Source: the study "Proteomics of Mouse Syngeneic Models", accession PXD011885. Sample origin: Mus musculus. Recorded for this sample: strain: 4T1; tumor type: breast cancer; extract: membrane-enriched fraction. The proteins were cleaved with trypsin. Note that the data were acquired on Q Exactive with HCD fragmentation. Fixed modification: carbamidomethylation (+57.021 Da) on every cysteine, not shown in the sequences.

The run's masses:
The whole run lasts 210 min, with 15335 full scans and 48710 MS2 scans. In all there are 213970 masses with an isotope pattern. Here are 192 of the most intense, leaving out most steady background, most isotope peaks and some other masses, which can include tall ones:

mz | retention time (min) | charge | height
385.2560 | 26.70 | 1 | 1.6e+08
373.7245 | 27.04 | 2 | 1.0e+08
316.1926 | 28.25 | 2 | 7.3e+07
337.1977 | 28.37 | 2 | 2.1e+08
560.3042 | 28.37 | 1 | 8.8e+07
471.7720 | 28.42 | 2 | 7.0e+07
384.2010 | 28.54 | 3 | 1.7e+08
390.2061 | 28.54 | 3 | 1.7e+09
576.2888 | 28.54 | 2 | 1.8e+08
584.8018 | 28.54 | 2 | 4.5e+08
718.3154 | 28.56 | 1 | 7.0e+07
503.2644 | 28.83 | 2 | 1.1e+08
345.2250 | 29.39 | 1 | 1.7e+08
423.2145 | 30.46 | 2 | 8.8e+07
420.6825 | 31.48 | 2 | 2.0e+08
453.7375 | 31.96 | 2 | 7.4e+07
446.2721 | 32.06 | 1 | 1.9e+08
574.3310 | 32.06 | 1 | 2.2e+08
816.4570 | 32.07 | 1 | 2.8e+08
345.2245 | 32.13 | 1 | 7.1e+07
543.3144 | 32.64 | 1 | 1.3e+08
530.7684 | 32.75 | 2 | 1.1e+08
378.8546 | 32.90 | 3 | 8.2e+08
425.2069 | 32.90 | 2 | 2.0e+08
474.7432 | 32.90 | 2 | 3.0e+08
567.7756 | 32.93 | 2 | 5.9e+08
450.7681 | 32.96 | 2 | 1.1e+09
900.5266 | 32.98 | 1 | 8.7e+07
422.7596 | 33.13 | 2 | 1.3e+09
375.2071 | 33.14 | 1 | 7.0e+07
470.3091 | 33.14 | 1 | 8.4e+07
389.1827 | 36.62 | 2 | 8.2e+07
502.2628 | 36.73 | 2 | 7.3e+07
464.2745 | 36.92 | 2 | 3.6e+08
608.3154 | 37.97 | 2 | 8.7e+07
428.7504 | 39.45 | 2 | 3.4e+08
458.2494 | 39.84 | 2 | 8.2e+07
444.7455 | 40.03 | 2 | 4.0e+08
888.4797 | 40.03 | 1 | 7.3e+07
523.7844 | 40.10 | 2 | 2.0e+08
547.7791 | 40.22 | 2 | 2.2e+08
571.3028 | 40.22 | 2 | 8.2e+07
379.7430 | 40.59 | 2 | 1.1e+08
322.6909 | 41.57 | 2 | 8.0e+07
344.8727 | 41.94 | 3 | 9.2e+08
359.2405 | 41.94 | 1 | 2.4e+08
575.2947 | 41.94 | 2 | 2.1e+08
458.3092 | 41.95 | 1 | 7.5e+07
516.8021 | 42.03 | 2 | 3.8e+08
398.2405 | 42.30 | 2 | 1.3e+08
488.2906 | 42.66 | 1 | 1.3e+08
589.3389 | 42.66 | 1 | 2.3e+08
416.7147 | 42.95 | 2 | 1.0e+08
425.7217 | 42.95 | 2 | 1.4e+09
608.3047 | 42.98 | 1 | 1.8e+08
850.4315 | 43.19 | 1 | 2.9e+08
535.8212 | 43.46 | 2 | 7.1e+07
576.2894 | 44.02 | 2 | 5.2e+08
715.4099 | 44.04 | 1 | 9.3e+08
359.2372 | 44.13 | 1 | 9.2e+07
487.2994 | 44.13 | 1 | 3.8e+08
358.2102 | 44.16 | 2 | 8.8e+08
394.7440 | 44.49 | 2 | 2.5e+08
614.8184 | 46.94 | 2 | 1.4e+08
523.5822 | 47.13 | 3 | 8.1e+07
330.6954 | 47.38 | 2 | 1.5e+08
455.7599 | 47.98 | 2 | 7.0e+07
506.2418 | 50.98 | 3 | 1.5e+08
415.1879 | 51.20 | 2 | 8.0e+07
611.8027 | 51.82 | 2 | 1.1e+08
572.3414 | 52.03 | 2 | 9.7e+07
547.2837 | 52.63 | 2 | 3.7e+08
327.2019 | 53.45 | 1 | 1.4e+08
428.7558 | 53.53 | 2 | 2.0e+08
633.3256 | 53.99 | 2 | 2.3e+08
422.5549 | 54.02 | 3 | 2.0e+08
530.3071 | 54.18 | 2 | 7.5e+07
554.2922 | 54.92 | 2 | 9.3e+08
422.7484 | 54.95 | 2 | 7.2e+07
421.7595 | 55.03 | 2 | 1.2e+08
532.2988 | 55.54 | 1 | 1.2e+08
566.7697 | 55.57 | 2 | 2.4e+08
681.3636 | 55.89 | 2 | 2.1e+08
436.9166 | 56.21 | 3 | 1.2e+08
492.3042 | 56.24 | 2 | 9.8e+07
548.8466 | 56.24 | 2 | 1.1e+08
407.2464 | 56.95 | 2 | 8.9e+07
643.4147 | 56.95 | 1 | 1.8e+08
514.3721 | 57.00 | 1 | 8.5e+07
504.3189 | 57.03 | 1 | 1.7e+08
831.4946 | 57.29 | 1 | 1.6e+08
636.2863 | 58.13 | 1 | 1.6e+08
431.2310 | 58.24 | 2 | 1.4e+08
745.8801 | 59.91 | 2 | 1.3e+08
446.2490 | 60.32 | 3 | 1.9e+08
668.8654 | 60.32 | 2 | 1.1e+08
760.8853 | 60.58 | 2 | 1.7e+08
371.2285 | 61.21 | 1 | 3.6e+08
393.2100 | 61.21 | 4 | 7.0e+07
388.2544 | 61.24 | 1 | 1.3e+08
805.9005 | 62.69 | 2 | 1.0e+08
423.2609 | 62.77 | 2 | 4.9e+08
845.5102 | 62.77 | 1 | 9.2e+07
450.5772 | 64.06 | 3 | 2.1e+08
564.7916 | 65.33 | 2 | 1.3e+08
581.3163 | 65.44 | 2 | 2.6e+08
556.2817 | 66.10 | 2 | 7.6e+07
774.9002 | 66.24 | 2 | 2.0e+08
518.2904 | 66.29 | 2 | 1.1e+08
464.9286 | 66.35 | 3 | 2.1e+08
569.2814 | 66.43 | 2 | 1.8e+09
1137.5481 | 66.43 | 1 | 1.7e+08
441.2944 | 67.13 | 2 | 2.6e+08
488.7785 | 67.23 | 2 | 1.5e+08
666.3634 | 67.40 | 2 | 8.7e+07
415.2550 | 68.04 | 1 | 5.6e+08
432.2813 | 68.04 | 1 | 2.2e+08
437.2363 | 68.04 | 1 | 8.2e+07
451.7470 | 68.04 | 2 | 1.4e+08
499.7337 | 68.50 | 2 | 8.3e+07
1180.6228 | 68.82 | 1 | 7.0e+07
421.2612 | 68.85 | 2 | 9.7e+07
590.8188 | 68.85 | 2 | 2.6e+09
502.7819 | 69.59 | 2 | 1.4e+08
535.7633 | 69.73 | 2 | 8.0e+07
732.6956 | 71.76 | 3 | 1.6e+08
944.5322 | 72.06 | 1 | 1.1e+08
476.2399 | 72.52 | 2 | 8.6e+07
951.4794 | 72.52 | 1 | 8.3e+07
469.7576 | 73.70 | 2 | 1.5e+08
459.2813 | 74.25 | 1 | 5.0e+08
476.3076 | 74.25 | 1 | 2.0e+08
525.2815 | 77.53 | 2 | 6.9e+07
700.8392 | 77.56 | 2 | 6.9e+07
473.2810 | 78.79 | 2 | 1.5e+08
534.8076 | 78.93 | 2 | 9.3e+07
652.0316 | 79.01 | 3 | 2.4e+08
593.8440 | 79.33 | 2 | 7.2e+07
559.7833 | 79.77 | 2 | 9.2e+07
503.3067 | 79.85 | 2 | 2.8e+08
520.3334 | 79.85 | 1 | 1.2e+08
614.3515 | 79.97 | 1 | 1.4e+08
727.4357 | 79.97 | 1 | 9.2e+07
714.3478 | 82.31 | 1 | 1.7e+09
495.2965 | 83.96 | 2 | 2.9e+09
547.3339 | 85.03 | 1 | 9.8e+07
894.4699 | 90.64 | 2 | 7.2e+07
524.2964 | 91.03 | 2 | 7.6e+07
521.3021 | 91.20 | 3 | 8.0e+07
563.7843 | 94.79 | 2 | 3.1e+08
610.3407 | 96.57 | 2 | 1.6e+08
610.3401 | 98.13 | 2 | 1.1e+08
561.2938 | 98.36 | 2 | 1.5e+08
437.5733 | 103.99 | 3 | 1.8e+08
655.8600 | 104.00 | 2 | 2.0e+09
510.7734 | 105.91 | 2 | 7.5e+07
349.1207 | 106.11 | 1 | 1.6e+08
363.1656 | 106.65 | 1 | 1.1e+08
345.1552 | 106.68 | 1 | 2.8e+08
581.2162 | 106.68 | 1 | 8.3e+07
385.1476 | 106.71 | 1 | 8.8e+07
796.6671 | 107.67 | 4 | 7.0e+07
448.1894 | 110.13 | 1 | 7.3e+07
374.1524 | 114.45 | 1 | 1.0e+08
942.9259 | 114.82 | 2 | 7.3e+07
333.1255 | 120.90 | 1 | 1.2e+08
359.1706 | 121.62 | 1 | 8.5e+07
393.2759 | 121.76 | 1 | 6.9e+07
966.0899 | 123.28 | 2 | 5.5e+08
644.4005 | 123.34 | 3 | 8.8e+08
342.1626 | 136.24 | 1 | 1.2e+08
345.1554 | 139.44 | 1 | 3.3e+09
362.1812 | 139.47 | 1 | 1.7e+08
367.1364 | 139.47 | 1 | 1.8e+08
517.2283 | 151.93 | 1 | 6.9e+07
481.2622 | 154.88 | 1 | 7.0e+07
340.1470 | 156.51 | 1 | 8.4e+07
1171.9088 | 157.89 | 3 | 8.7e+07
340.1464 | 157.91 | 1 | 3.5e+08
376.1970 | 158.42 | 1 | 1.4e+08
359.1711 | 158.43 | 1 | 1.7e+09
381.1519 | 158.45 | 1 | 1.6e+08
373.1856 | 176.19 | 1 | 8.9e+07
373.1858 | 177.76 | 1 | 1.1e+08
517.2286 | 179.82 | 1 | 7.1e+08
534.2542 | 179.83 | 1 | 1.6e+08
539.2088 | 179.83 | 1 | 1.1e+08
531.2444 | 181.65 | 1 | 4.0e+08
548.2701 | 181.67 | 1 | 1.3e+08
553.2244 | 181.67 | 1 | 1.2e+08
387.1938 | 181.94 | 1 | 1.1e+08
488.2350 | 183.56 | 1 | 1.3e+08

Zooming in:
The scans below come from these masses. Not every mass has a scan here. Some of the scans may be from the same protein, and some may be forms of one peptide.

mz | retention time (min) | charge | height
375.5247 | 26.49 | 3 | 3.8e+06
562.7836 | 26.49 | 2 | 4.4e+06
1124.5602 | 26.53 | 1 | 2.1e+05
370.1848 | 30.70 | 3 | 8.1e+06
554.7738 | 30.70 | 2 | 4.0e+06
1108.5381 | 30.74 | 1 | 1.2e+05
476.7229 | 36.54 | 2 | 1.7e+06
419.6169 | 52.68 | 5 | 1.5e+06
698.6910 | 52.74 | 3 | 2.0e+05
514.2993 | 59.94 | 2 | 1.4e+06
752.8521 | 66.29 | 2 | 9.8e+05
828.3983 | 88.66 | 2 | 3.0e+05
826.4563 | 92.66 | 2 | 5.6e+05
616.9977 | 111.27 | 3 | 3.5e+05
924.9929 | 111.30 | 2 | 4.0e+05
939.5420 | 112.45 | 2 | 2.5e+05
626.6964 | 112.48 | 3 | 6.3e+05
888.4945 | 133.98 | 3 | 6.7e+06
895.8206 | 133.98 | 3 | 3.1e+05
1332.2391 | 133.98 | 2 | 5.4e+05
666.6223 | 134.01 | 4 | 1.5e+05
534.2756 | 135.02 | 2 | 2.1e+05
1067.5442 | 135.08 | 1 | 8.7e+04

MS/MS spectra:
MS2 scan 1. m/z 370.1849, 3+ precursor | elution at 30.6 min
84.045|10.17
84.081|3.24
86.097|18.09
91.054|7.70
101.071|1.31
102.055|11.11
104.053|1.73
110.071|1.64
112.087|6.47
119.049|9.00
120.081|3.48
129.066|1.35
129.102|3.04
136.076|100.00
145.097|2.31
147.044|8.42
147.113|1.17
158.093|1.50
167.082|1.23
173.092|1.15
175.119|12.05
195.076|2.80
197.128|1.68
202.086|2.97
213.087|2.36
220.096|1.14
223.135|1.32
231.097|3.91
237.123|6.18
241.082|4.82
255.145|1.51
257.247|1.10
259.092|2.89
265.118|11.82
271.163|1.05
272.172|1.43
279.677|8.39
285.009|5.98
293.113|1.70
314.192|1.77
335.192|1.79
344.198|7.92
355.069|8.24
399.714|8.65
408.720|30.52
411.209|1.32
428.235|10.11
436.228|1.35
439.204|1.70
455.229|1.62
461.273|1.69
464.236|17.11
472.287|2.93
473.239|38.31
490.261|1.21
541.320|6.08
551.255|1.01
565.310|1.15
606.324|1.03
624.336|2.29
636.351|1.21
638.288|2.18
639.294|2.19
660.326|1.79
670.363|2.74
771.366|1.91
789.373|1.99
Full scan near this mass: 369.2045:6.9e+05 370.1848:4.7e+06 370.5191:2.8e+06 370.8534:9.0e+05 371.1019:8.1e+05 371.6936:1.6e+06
Matched peaks: 175.119 is y1 +R | 223.135 is y3++ +NR | 279.677 is y4++ +I | 344.198 is y5++ +E | 408.720 is y6++ +E | 473.239 is y7++ +E | 293.113 is b2 +YE | 158.093 is y1-NH3 | 314.192 is y2-NH3 | 428.235 is y3-NH3 | 541.320 is y4-NH3 | 271.163 is y4-NH3++ | 670.363 is y5-NH3 | 335.192 is y5-H2O++ | 399.714 is y6-H2O++ | 464.236 is y7-H2O++ | 265.118 is a2 | 231.097 is int(EE-CO) | 241.082 is int(EE-H2O) | 259.092 is int(EE) | 84.045 is Imm-E-H2O | 86.097 is Imm-L/I | 102.055 is Imm-E | 112.087 is Imm-R-NH3 | 136.076 is Imm-Y
Top candidate: YEEEINRR, probability 99%
Source protein: Keratin, type II cytoskeletal 7 (Krt7, Q9DCV7) (or a close relative)

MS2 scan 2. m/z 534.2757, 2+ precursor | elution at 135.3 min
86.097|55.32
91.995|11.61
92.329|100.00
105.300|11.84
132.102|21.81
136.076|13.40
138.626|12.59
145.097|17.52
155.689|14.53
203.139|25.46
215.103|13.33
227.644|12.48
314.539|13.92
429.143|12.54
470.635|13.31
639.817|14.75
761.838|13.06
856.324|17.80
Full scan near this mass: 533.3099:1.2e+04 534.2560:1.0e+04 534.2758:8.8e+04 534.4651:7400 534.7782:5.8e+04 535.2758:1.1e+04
Matched peaks: 132.102 is y1 +L | 203.139 is y2 +A | 215.103 is b2 +VD | 86.097 is Imm-L/I | 136.076 is Imm-Y
Top candidate: VDYSWLTAL, probability 90%
Source protein: WD repeat-containing protein 75 (Wdr75, Q3U821)

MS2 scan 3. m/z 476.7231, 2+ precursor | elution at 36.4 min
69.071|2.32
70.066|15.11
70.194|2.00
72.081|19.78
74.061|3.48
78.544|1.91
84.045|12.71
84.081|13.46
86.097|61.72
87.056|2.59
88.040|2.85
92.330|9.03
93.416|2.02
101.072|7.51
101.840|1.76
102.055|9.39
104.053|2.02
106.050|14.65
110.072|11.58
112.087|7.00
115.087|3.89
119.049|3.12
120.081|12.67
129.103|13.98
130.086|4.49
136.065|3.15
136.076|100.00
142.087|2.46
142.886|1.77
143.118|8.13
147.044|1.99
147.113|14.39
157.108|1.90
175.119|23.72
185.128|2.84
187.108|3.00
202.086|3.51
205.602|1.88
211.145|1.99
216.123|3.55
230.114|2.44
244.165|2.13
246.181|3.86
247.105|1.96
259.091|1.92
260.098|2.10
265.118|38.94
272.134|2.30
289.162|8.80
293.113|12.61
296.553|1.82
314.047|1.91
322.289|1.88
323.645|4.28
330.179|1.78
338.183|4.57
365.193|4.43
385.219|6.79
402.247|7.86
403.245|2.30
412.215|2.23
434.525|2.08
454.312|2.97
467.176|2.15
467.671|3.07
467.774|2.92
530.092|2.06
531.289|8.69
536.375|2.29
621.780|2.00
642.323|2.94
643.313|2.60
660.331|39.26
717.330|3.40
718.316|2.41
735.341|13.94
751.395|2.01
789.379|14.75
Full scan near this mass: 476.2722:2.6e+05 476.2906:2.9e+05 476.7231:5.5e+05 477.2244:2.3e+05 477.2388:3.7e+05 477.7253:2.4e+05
Matched peaks: 175.119 is y1 +R | 289.162 is y2 +N | 402.247 is y3 +I | 531.289 is y4 +E | 660.331 is y5 +E | 789.379 is y6 +E | 293.113 is b2 +YE | 157.108 is y1-H2O | 272.134 is y2-NH3 | 385.219 is y3-NH3 | 642.323 is y5-H2O | 265.118 is a2 | 259.091 is int(EE) | 84.045 is Imm-E-H2O | 86.097 is Imm-L/I | 87.056 is Imm-N | 102.055 is Imm-E | 112.087 is Imm-R-NH3 | 136.076 is Imm-Y
Top candidate: YEEEINR, probability 99%
Source protein: Keratin, type II cytoskeletal 7 (Krt7, Q9DCV7) (or a close relative)

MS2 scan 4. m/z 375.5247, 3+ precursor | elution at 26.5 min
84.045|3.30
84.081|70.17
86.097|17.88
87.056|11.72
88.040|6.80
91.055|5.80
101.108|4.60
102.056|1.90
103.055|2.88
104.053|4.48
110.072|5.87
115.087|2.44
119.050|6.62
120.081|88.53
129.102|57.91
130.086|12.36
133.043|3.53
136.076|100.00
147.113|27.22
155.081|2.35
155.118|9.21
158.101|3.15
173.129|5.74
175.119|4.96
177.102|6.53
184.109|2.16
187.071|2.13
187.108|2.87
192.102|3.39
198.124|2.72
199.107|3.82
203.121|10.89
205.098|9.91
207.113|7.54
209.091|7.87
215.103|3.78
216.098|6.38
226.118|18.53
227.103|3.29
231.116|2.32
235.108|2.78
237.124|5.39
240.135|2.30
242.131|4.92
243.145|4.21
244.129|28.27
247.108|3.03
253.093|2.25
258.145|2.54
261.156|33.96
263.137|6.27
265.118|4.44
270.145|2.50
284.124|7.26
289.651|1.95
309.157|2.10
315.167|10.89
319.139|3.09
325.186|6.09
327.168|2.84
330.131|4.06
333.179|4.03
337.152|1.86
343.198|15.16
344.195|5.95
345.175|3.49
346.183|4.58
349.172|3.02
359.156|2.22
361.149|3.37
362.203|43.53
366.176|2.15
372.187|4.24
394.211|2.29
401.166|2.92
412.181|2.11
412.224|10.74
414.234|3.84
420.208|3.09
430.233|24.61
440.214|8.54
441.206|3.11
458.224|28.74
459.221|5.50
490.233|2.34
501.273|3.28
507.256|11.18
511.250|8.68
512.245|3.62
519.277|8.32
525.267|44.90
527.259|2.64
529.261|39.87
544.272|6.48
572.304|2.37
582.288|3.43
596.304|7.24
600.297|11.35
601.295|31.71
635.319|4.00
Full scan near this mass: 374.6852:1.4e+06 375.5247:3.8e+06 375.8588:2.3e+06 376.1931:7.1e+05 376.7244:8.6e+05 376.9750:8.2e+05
Matched peaks: 147.113 is y1 +K | 261.156 is y2 +N | 362.203 is y3 +T | 525.267 is y4 +Y | 263.137 is y4++ | 596.304 is y5 +A | 244.129 is b2 +KD | 343.198 is b3 +V | 458.224 is b4 +D | 529.261 is b5 +A | 600.297 is b6 +A | 129.102 is y1-H2O | 130.086 is y1-NH3 | 243.145 is y2-H2O | 344.195 is y3-H2O | 345.175 is y3-NH3 | 507.256 is y4-H2O | 289.651 is y5-H2O++ | 226.118 is b2-H2O | 227.103 is b2-NH3 | 325.186 is b3-H2O | 440.214 is b4-H2O | 511.250 is b5-H2O | 582.288 is b6-H2O | 101.108 is a1 | 430.233 is a4 | 572.304 is a6 | 187.071 is int(DA) | 187.108 is int(DV-CO) | 207.113 is int(AY-CO) | 215.103 is int(DV) | 216.098 is int(TN) | 235.108 is int(AY) | 237.124 is int(YT-CO) | 247.108 is int(YT-H2O) | 265.118 is int(YT) | 330.131 is int(DVD) | 401.166 is int(DVDA) | 84.081 is Imm-K-NH3 | 87.056 is Imm-N | 88.040 is Imm-D | 136.076 is Imm-Y
Top candidate: KDVDAAYTNK, probability 99%
Source protein: Keratin, type II cytoskeletal 7 (Krt7, Q9DCV7) (or a close relative)

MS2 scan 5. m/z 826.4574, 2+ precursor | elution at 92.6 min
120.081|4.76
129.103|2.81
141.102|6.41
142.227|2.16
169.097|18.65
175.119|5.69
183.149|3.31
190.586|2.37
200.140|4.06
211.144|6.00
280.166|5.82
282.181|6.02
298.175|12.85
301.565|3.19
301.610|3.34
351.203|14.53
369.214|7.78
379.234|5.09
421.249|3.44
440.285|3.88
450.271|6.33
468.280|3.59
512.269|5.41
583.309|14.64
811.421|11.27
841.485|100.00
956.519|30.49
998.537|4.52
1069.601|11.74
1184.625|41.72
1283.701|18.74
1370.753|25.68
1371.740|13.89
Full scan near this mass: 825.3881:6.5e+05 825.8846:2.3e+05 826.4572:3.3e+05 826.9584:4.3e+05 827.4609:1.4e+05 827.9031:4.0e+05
Matched peaks: 175.119 is y1 +R | 841.485 is y7 | 421.249 is y7++ | 956.519 is y8 +D | 1069.601 is y9 +I | 1184.625 is y10 +D | 1283.701 is y11 +V | 169.097 is b2 +AP | 282.181 is b3 +L | 369.214 is b4 +S | 468.280 is b5 +V | 583.309 is b6 +D | 811.421 is b8 +ID | 351.203 is b4-H2O | 450.271 is b5-H2O | 141.102 is a2 | 440.285 is a5 | 183.149 is int(PL-CO) | 211.144 is int(PL) | 280.166 is int(PLS-H2O) | 298.175 is int(PLS) | 512.269 is int(PLSVD)
Top candidate: APLSVDIDPTIQQVR, probability 99%
Source protein: Keratin, type II cytoskeletal 7 (Krt7, Q9DCV7) (or a close relative)

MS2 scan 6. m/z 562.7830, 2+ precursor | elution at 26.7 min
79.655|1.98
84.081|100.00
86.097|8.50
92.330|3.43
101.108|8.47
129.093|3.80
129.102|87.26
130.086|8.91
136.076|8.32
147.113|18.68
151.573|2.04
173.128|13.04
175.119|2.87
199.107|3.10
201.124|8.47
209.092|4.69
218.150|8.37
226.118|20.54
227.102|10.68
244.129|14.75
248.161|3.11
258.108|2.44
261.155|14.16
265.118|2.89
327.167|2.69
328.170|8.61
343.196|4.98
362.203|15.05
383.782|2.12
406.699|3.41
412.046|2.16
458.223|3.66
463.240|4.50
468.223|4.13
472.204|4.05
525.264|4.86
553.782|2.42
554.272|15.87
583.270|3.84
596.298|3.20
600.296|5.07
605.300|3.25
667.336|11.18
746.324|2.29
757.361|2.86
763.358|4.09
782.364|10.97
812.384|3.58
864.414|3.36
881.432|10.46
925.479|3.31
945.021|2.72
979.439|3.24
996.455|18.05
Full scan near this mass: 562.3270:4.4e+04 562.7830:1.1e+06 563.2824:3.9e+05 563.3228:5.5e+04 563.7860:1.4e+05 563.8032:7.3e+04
The same neutral mass as scan 4, at another charge and at about the same time. The peaks in common include that scan's b3, b4, b6, y1, y2, y3, y4 and y5.
Matched peaks: 147.113 is y1 +K | 261.155 is y2 +N | 362.203 is y3 +T | 525.264 is y4 +Y | 596.298 is y5 +A | 667.336 is y6 +A | 782.364 is y7 +D | 881.432 is y8 +V | 996.455 is y9 +D | 244.129 is b2 +KD | 343.196 is b3 +V | 458.223 is b4 +D | 600.296 is b6 +AA | 763.358 is b7 +Y | 864.414 is b8 +T | 129.102 is y1-H2O | 130.086 is y1-NH3 | 979.439 is y9-NH3 | 226.118 is b2-H2O | 227.102 is b2-NH3 | 583.270 is b6-NH3 | 746.324 is b7-NH3 | 101.108 is a1 | 553.782 is p-H2O++ | 554.272 is p-NH3++ | 258.108 is int(DAA) | 265.118 is int(YT) | 84.081 is Imm-K-NH3 | 136.076 is Imm-Y
Top candidate: KDVDAAYTNK, probability 99%
Source protein: Keratin, type II cytoskeletal 7 (Krt7, Q9DCV7) (or a close relative)

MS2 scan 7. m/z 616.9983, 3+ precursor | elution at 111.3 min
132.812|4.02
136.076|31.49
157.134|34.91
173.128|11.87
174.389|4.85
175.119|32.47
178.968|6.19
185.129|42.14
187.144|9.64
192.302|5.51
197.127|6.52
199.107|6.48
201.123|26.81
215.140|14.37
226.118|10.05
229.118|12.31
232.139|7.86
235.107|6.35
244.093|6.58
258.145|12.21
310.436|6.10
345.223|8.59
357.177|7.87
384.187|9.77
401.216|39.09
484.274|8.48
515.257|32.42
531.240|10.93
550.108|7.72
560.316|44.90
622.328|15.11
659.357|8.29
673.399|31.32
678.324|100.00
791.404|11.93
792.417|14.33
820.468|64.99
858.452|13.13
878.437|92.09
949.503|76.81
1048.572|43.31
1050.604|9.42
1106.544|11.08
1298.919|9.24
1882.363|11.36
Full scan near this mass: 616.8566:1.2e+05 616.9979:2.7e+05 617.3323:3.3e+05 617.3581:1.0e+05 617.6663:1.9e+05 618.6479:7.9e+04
Matched peaks: 175.119 is y1 +R | 401.216 is y3 +PE | 515.257 is y4 +N | 678.324 is y5 +Y | 791.404 is y6 +I | 878.437 is y7 +S | 1106.544 is y9 +DL | 215.140 is b2 +IT | 858.452 is b8 | 384.187 is y3-NH3 | 197.127 is b2-H2O | 484.274 is b5-H2O | 187.144 is a2 | 173.128 is int(IS-CO) | 201.123 is int(IS) | 229.118 is int(DL) | 244.093 is int(QD) | 357.177 is int(LQD) | 136.076 is Imm-Y
Top candidate: ITISSLQDLSIYNPER, probability 99%
Source protein: Insulin-like growth factor 2 mRNA-binding protein 2 (Igf2bp2, Q5SF07)

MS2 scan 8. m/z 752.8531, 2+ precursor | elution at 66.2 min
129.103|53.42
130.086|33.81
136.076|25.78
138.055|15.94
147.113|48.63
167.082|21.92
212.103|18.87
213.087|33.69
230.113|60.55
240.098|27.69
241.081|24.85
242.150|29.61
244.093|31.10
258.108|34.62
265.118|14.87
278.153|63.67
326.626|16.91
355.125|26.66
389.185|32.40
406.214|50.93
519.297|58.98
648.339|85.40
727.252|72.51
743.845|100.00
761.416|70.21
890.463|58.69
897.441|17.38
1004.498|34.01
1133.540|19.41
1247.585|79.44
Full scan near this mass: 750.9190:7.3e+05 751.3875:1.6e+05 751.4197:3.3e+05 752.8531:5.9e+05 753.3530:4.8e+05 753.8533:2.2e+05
Matched peaks: 147.113 is y1 +K | 278.153 is y2 +M | 406.214 is y3 +Q | 519.297 is y4 +L | 648.339 is y5 +E | 761.416 is y6 +L | 890.463 is y7 +E | 1004.498 is y8 +N | 1133.540 is y9 +E | 1247.585 is y10 +N | 258.108 is b2 +QE | 129.103 is y1-H2O | 130.086 is y1-NH3 | 389.185 is y3-NH3 | 240.098 is b2-H2O | 241.081 is b2-NH3 | 355.125 is b3-NH3 | 727.252 is b6-NH3 | 230.113 is a2 | 743.845 is p-H2O++ | 242.150 is int(LQ) | 244.093 is int(EN)
Top candidate: QENENELELQMK, probability 99%
Source protein: WD repeat-containing protein 75 (Wdr75, Q3U821)

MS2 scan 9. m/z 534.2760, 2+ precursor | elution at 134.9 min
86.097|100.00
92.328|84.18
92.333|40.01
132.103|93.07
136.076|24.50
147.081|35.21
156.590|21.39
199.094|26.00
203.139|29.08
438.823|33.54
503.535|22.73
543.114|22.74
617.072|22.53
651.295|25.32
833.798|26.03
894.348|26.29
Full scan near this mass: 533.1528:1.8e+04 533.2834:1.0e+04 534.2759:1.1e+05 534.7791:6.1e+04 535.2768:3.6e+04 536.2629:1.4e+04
Matched peaks: 132.103 is y1 +L | 203.139 is y2 +A | 86.097 is Imm-L/I | 136.076 is Imm-Y
Top candidate: VDYSWLTAL, probability 90%
Source protein: WD repeat-containing protein 75 (Wdr75, Q3U821)

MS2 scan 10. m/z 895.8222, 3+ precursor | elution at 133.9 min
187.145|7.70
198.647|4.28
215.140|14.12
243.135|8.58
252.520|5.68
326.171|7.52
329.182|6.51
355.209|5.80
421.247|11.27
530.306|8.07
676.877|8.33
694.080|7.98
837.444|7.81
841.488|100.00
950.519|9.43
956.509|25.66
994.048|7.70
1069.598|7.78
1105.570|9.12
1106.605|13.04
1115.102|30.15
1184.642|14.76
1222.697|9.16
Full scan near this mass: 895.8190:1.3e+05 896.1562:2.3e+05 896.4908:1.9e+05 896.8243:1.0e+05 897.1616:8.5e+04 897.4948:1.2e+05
Matched peaks: none
Top candidate: not identified

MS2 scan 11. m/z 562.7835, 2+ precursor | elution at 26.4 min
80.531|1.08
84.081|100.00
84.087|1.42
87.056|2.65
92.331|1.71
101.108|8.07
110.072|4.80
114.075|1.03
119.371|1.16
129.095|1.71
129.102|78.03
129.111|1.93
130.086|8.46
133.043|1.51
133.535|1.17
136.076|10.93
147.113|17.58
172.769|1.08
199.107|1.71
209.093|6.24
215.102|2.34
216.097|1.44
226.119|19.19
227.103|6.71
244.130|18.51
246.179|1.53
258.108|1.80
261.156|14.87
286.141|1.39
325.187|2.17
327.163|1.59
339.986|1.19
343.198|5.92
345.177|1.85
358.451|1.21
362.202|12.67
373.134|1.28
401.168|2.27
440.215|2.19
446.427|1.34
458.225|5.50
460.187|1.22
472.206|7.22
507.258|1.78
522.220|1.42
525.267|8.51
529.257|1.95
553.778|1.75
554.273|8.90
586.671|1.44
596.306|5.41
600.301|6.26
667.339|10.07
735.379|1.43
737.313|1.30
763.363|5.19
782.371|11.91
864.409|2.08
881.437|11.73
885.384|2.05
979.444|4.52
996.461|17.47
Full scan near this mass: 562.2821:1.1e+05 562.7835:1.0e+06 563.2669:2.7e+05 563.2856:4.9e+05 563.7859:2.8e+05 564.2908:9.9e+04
The same neutral mass as scan 4, in a different charge state and at about the same time. The peaks in common include that scan's b4, b5, b6, y1, y2, y3, y4 and y5.
Matched peaks: 147.113 is y1 +K | 261.156 is y2 +N | 362.202 is y3 +T | 525.267 is y4 +Y | 596.306 is y5 +A | 667.339 is y6 +A | 782.371 is y7 +D | 881.437 is y8 +V | 996.461 is y9 +D | 244.130 is b2 +KD | 343.198 is b3 +V | 458.225 is b4 +D | 529.257 is b5 +A | 600.301 is b6 +A | 763.363 is b7 +Y | 864.409 is b8 +T | 129.102 is y1-H2O | 130.086 is y1-NH3 | 345.177 is y3-NH3 | 507.258 is y4-H2O | 979.444 is y9-NH3 | 226.119 is b2-H2O | 227.103 is b2-NH3 | 325.187 is b3-H2O | 440.215 is b4-H2O | 101.108 is a1 | 553.778 is p-H2O++ | 554.273 is p-NH3++ | 215.102 is int(DV) | 216.097 is int(TN) | 258.108 is int(DAA) | 286.141 is int(VDA) | 401.168 is int(DVDA) | 84.081 is Imm-K-NH3 | 87.056 is Imm-N | 136.076 is Imm-Y
Top candidate: KDVDAAYTNK, probability 99%
Source protein: Keratin, type II cytoskeletal 7 (Krt7, Q9DCV7) (or a close relative)

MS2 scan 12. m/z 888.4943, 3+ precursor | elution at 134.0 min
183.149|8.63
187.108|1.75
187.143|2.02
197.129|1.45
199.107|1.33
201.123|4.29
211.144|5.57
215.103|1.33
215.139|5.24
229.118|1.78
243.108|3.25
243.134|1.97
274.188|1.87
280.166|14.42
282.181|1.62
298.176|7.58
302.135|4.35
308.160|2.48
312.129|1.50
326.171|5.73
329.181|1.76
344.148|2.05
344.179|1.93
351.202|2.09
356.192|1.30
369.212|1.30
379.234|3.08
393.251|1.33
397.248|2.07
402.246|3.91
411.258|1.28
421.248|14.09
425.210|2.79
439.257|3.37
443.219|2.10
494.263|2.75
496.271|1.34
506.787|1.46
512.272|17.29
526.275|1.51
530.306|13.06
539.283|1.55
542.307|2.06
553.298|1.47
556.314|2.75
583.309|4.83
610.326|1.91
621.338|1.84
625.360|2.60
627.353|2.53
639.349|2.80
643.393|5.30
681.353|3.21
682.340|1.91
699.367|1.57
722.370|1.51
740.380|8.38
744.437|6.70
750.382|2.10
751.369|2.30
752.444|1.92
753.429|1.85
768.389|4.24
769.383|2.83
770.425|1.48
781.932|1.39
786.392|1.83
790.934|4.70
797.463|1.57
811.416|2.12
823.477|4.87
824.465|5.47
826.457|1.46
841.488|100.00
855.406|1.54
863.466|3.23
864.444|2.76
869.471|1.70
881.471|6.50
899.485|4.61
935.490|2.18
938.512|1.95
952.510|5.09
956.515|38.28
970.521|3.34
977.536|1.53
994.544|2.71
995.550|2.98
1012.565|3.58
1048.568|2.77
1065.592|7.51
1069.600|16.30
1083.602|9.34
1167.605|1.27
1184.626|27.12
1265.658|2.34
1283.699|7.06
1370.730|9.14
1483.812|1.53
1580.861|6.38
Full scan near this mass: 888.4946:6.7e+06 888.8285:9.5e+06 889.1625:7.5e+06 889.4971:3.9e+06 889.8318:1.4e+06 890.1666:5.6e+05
Against scan 5, the neutral mass is about 1011.56 Da heavier. Shared peaks include that scan's y7, y7++, y8, y9, y10 and y11.
Matched peaks: 274.188 is y2 +VR | 402.246 is y3 +Q | 530.306 is y4 +Q | 643.393 is y5 +I | 744.437 is y6 +T | 841.488 is y7 +P | 421.248 is y7++ | 956.515 is y8 +D | 1069.600 is y9 +I | 1184.626 is y10 +D | 1283.699 is y11 +V | 1370.730 is y12 +S | 1483.812 is y13 +L | 1580.861 is y14 +P | 790.934 is y14++ | 826.457 is y15++ +A | 243.134 is b2 +EI | 344.179 is b3 +T | 699.367 is b6 +INQ | 786.392 is b7 +S | 899.485 is b8 +L | 1012.565 is b9 +L | 1083.602 is b10 +A | 823.477 is y7-H2O | 824.465 is y7-NH3 | 938.512 is y8-H2O | 1167.605 is y10-NH3 | 781.932 is y14-H2O++ | 326.171 is b3-H2O | 439.257 is b4-H2O | 553.298 is b5-H2O | 681.353 is b6-H2O | 682.340 is b6-NH3 | 768.389 is b7-H2O | 881.471 is b8-H2O | 995.550 is b9-NH3 | 1065.592 is b10-H2O | 215.139 is a2 | 183.149 is int(PL-CO) | 187.108 is int(SV) | 199.107 is int(PT) | 201.123 is int(SL) | 211.144 is int(PL) | 215.103 is int(VD) | 229.118 is int(DI) | 243.108 is int(NQ) | 280.166 is int(PLS-H2O) | 282.181 is int(LAP) | 298.176 is int(PLS) | 302.135 is int(SVD) | 329.181 is int(TIN) | 344.148 is int(DID) | 356.192 is int(INQ) | 369.212 is int(APLS) | 512.272 is int(PLSVD) | 625.360 is int(PLSVDI)
Top candidate: EITINQSLLAPLSVDIDPTIQQVR, probability 99%
Source protein: Keratin, type II cytoskeletal 7 (Krt7, Q9DCV7) (or a close relative)

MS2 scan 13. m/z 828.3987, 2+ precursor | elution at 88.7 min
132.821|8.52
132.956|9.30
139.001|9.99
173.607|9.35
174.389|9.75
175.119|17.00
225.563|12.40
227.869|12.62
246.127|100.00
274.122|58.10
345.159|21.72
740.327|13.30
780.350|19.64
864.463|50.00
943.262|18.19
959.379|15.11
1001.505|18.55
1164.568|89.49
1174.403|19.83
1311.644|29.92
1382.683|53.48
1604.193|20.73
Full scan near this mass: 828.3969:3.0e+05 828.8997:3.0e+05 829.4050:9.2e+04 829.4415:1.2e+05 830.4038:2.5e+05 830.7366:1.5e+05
Matched peaks: 175.119 is y1 +R | 864.463 is y8 | 1164.568 is y11 +GNE | 1311.644 is y12 +F | 1382.683 is y13 +A | 274.122 is b2 +CI | 345.159 is b3 +A | 246.127 is a2
Top candidate: CIAFGNEGEYVAAVR, probability 90%
Source protein: WD repeat-containing protein 75 (Wdr75, Q3U821)

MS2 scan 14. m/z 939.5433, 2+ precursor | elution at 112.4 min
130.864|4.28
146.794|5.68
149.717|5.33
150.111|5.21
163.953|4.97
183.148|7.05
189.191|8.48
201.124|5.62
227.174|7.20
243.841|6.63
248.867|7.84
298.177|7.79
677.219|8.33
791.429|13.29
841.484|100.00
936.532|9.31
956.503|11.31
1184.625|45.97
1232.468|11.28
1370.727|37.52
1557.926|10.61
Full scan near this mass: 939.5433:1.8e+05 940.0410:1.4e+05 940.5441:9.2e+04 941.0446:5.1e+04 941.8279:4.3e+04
Against scan 5, this peptide measures about 226.17 Da heavier. Shared peaks include scan 5's y7, y8 and y10.
Matched peaks: 841.484 is y7 | 956.503 is y8 +D | 1184.625 is y10 +DI | 1370.727 is y12 +SV | 227.174 is b2 +LL | 298.177 is int(PLS)
Top candidate: LLAPLSVDIDPTIQQVR, probability 90%
Source protein: Keratin, type II cytoskeletal 7 (Krt7, Q9DCV7) (or a close relative)

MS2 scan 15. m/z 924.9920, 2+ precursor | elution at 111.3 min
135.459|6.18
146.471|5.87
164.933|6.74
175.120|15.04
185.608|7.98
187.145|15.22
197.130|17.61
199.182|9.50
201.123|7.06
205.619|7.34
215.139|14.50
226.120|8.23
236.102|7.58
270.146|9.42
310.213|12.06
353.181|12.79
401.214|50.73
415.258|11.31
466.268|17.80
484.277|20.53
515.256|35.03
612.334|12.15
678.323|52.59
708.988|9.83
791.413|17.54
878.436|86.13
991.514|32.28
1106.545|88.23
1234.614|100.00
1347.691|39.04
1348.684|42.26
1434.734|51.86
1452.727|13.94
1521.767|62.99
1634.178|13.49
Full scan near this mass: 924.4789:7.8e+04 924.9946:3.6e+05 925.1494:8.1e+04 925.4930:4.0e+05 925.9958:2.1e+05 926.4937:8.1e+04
Same neutral mass as scan 7, at another charge and at about the same time. Shared peaks include that scan's b2, y1, y3, y4, y5, y6, y7 and y9.
Matched peaks: 175.120 is y1 +R | 401.214 is y3 +PE | 515.256 is y4 +N | 678.323 is y5 +Y | 791.413 is y6 +I | 878.436 is y7 +S | 991.514 is y8 +L | 1106.545 is y9 +D | 1234.614 is y10 +Q | 1347.691 is y11 +L | 1434.734 is y12 +S | 1521.767 is y13 +S | 215.139 is b2 +IT | 415.258 is b4 +IS | 197.130 is b2-H2O | 310.213 is b3-H2O | 484.277 is b5-H2O | 187.145 is a2 | 201.123 is int(IS) | 1348.684 is y11 iso1
Top candidate: ITISSLQDLSIYNPER, probability 99%
Source protein: Insulin-like growth factor 2 mRNA-binding protein 2 (Igf2bp2, Q5SF07)

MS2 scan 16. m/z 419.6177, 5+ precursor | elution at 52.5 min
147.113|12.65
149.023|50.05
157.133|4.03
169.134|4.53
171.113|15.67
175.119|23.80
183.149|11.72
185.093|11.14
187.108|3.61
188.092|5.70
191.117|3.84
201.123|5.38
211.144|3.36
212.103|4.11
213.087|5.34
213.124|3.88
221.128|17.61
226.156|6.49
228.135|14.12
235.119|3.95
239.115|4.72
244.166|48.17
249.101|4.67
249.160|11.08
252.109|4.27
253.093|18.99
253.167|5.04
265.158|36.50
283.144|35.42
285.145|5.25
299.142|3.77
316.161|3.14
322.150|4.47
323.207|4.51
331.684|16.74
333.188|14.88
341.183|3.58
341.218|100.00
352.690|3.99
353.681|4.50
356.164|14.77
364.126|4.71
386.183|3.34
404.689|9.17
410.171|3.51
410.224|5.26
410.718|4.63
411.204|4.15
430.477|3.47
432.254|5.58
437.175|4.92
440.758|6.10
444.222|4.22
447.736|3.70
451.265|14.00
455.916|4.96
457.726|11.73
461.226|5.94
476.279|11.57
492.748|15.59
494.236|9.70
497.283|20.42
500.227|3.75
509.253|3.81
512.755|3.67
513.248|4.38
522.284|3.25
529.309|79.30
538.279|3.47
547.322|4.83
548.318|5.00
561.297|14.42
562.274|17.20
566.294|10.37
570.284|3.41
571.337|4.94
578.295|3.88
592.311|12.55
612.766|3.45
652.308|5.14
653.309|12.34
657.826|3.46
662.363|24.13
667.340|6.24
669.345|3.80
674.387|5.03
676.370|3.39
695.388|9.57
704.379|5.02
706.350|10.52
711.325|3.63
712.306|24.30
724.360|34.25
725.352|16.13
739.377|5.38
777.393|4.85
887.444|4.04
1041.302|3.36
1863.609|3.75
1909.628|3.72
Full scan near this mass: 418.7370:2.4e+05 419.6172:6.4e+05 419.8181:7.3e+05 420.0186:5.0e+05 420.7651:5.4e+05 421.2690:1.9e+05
Matched peaks: 147.113 is y1 +K | 244.166 is y2 +P | 341.218 is y3 +P | 171.113 is y3++ | 662.363 is y6 +PSH | 331.684 is y6++ | 777.393 is y7 +D | 457.726 is y8++ +H | 578.295 is y10++ +LQ | 455.916 is y12+++ +PL | 226.156 is y2-H2O | 323.207 is y3-H2O | 512.755 is y9-H2O++ | 513.248 is y9-NH3++ | 212.103 is b2-H2O | 213.087 is b2-NH3 | 299.142 is b5-H2O++ | 711.325 is b6-H2O | 712.306 is b6-NH3 | 356.164 is b6-H2O++ | 404.689 is b7-H2O++ | 322.150 is int(PSH) | 386.183 is int(FTH) | 437.175 is int(HDPS) | 494.236 is int(LQHD) | 500.227 is int(FTHN)
Top candidate: QTFTHNPLLQHDPSHPPK, probability 90%
Source protein: Mitochondrial inner membrane protein OXA1L (Oxa1l, Q8BGA9)

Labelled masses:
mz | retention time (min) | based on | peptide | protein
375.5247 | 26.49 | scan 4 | KDVDAAYTNK | Krt7 (or a close relative)
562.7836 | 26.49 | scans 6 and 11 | KDVDAAYTNK | Krt7 (or a close relative)
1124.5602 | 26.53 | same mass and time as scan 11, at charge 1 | KDVDAAYTNK | Krt7 (or a close relative)
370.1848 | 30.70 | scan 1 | YEEEINRR | Krt7 (or a close relative)
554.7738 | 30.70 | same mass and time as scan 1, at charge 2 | YEEEINRR | Krt7 (or a close relative)
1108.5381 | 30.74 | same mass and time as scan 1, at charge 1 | YEEEINRR | Krt7 (or a close relative)
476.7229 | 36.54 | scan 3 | YEEEINR | Krt7 (or a close relative)
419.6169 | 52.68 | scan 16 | QTFTHNPLLQHDPSHPPK | Oxa1l
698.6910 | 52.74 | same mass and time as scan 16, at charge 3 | QTFTHNPLLQHDPSHPPK | Oxa1l
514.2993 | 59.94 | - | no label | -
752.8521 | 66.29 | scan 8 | QENENELELQMK | Wdr75
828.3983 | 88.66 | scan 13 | CIAFGNEGEYVAAVR | Wdr75
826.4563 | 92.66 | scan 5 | APLSVDIDPTIQQVR | Krt7 (or a close relative)
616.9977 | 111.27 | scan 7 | ITISSLQDLSIYNPER | Igf2bp2
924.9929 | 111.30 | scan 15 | ITISSLQDLSIYNPER | Igf2bp2
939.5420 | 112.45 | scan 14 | LLAPLSVDIDPTIQQVR | Krt7 (or a close relative)
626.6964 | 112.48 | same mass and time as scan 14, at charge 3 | LLAPLSVDIDPTIQQVR | Krt7 (or a close relative)
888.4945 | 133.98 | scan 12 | EITINQSLLAPLSVDIDPTIQQVR | Krt7 (or a close relative)
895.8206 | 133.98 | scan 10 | no label | -
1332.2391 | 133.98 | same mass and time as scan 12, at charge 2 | EITINQSLLAPLSVDIDPTIQQVR | Krt7 (or a close relative)
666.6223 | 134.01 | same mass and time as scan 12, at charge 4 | EITINQSLLAPLSVDIDPTIQQVR | Krt7 (or a close relative)
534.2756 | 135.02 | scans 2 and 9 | VDYSWLTAL | Wdr75
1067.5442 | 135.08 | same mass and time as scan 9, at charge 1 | VDYSWLTAL | Wdr75

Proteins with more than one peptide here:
- Scans 1, 3, 4, 5, 6, 11, 12 and 14: 6 peptides of Keratin, type II cytoskeletal 7 (Krt7, Q9DCV7). These scans cover residues 59-82, 174-181 and 193-202 of its 457 residues. 2 of the peptides could also come from a close relative.
- Scans 2, 8, 9 and 13: 3 peptides of WD repeat-containing protein 75 (Wdr75, Q3U821). These scans cover residues 159-173, 408-419 and 822-830 of its 830 residues.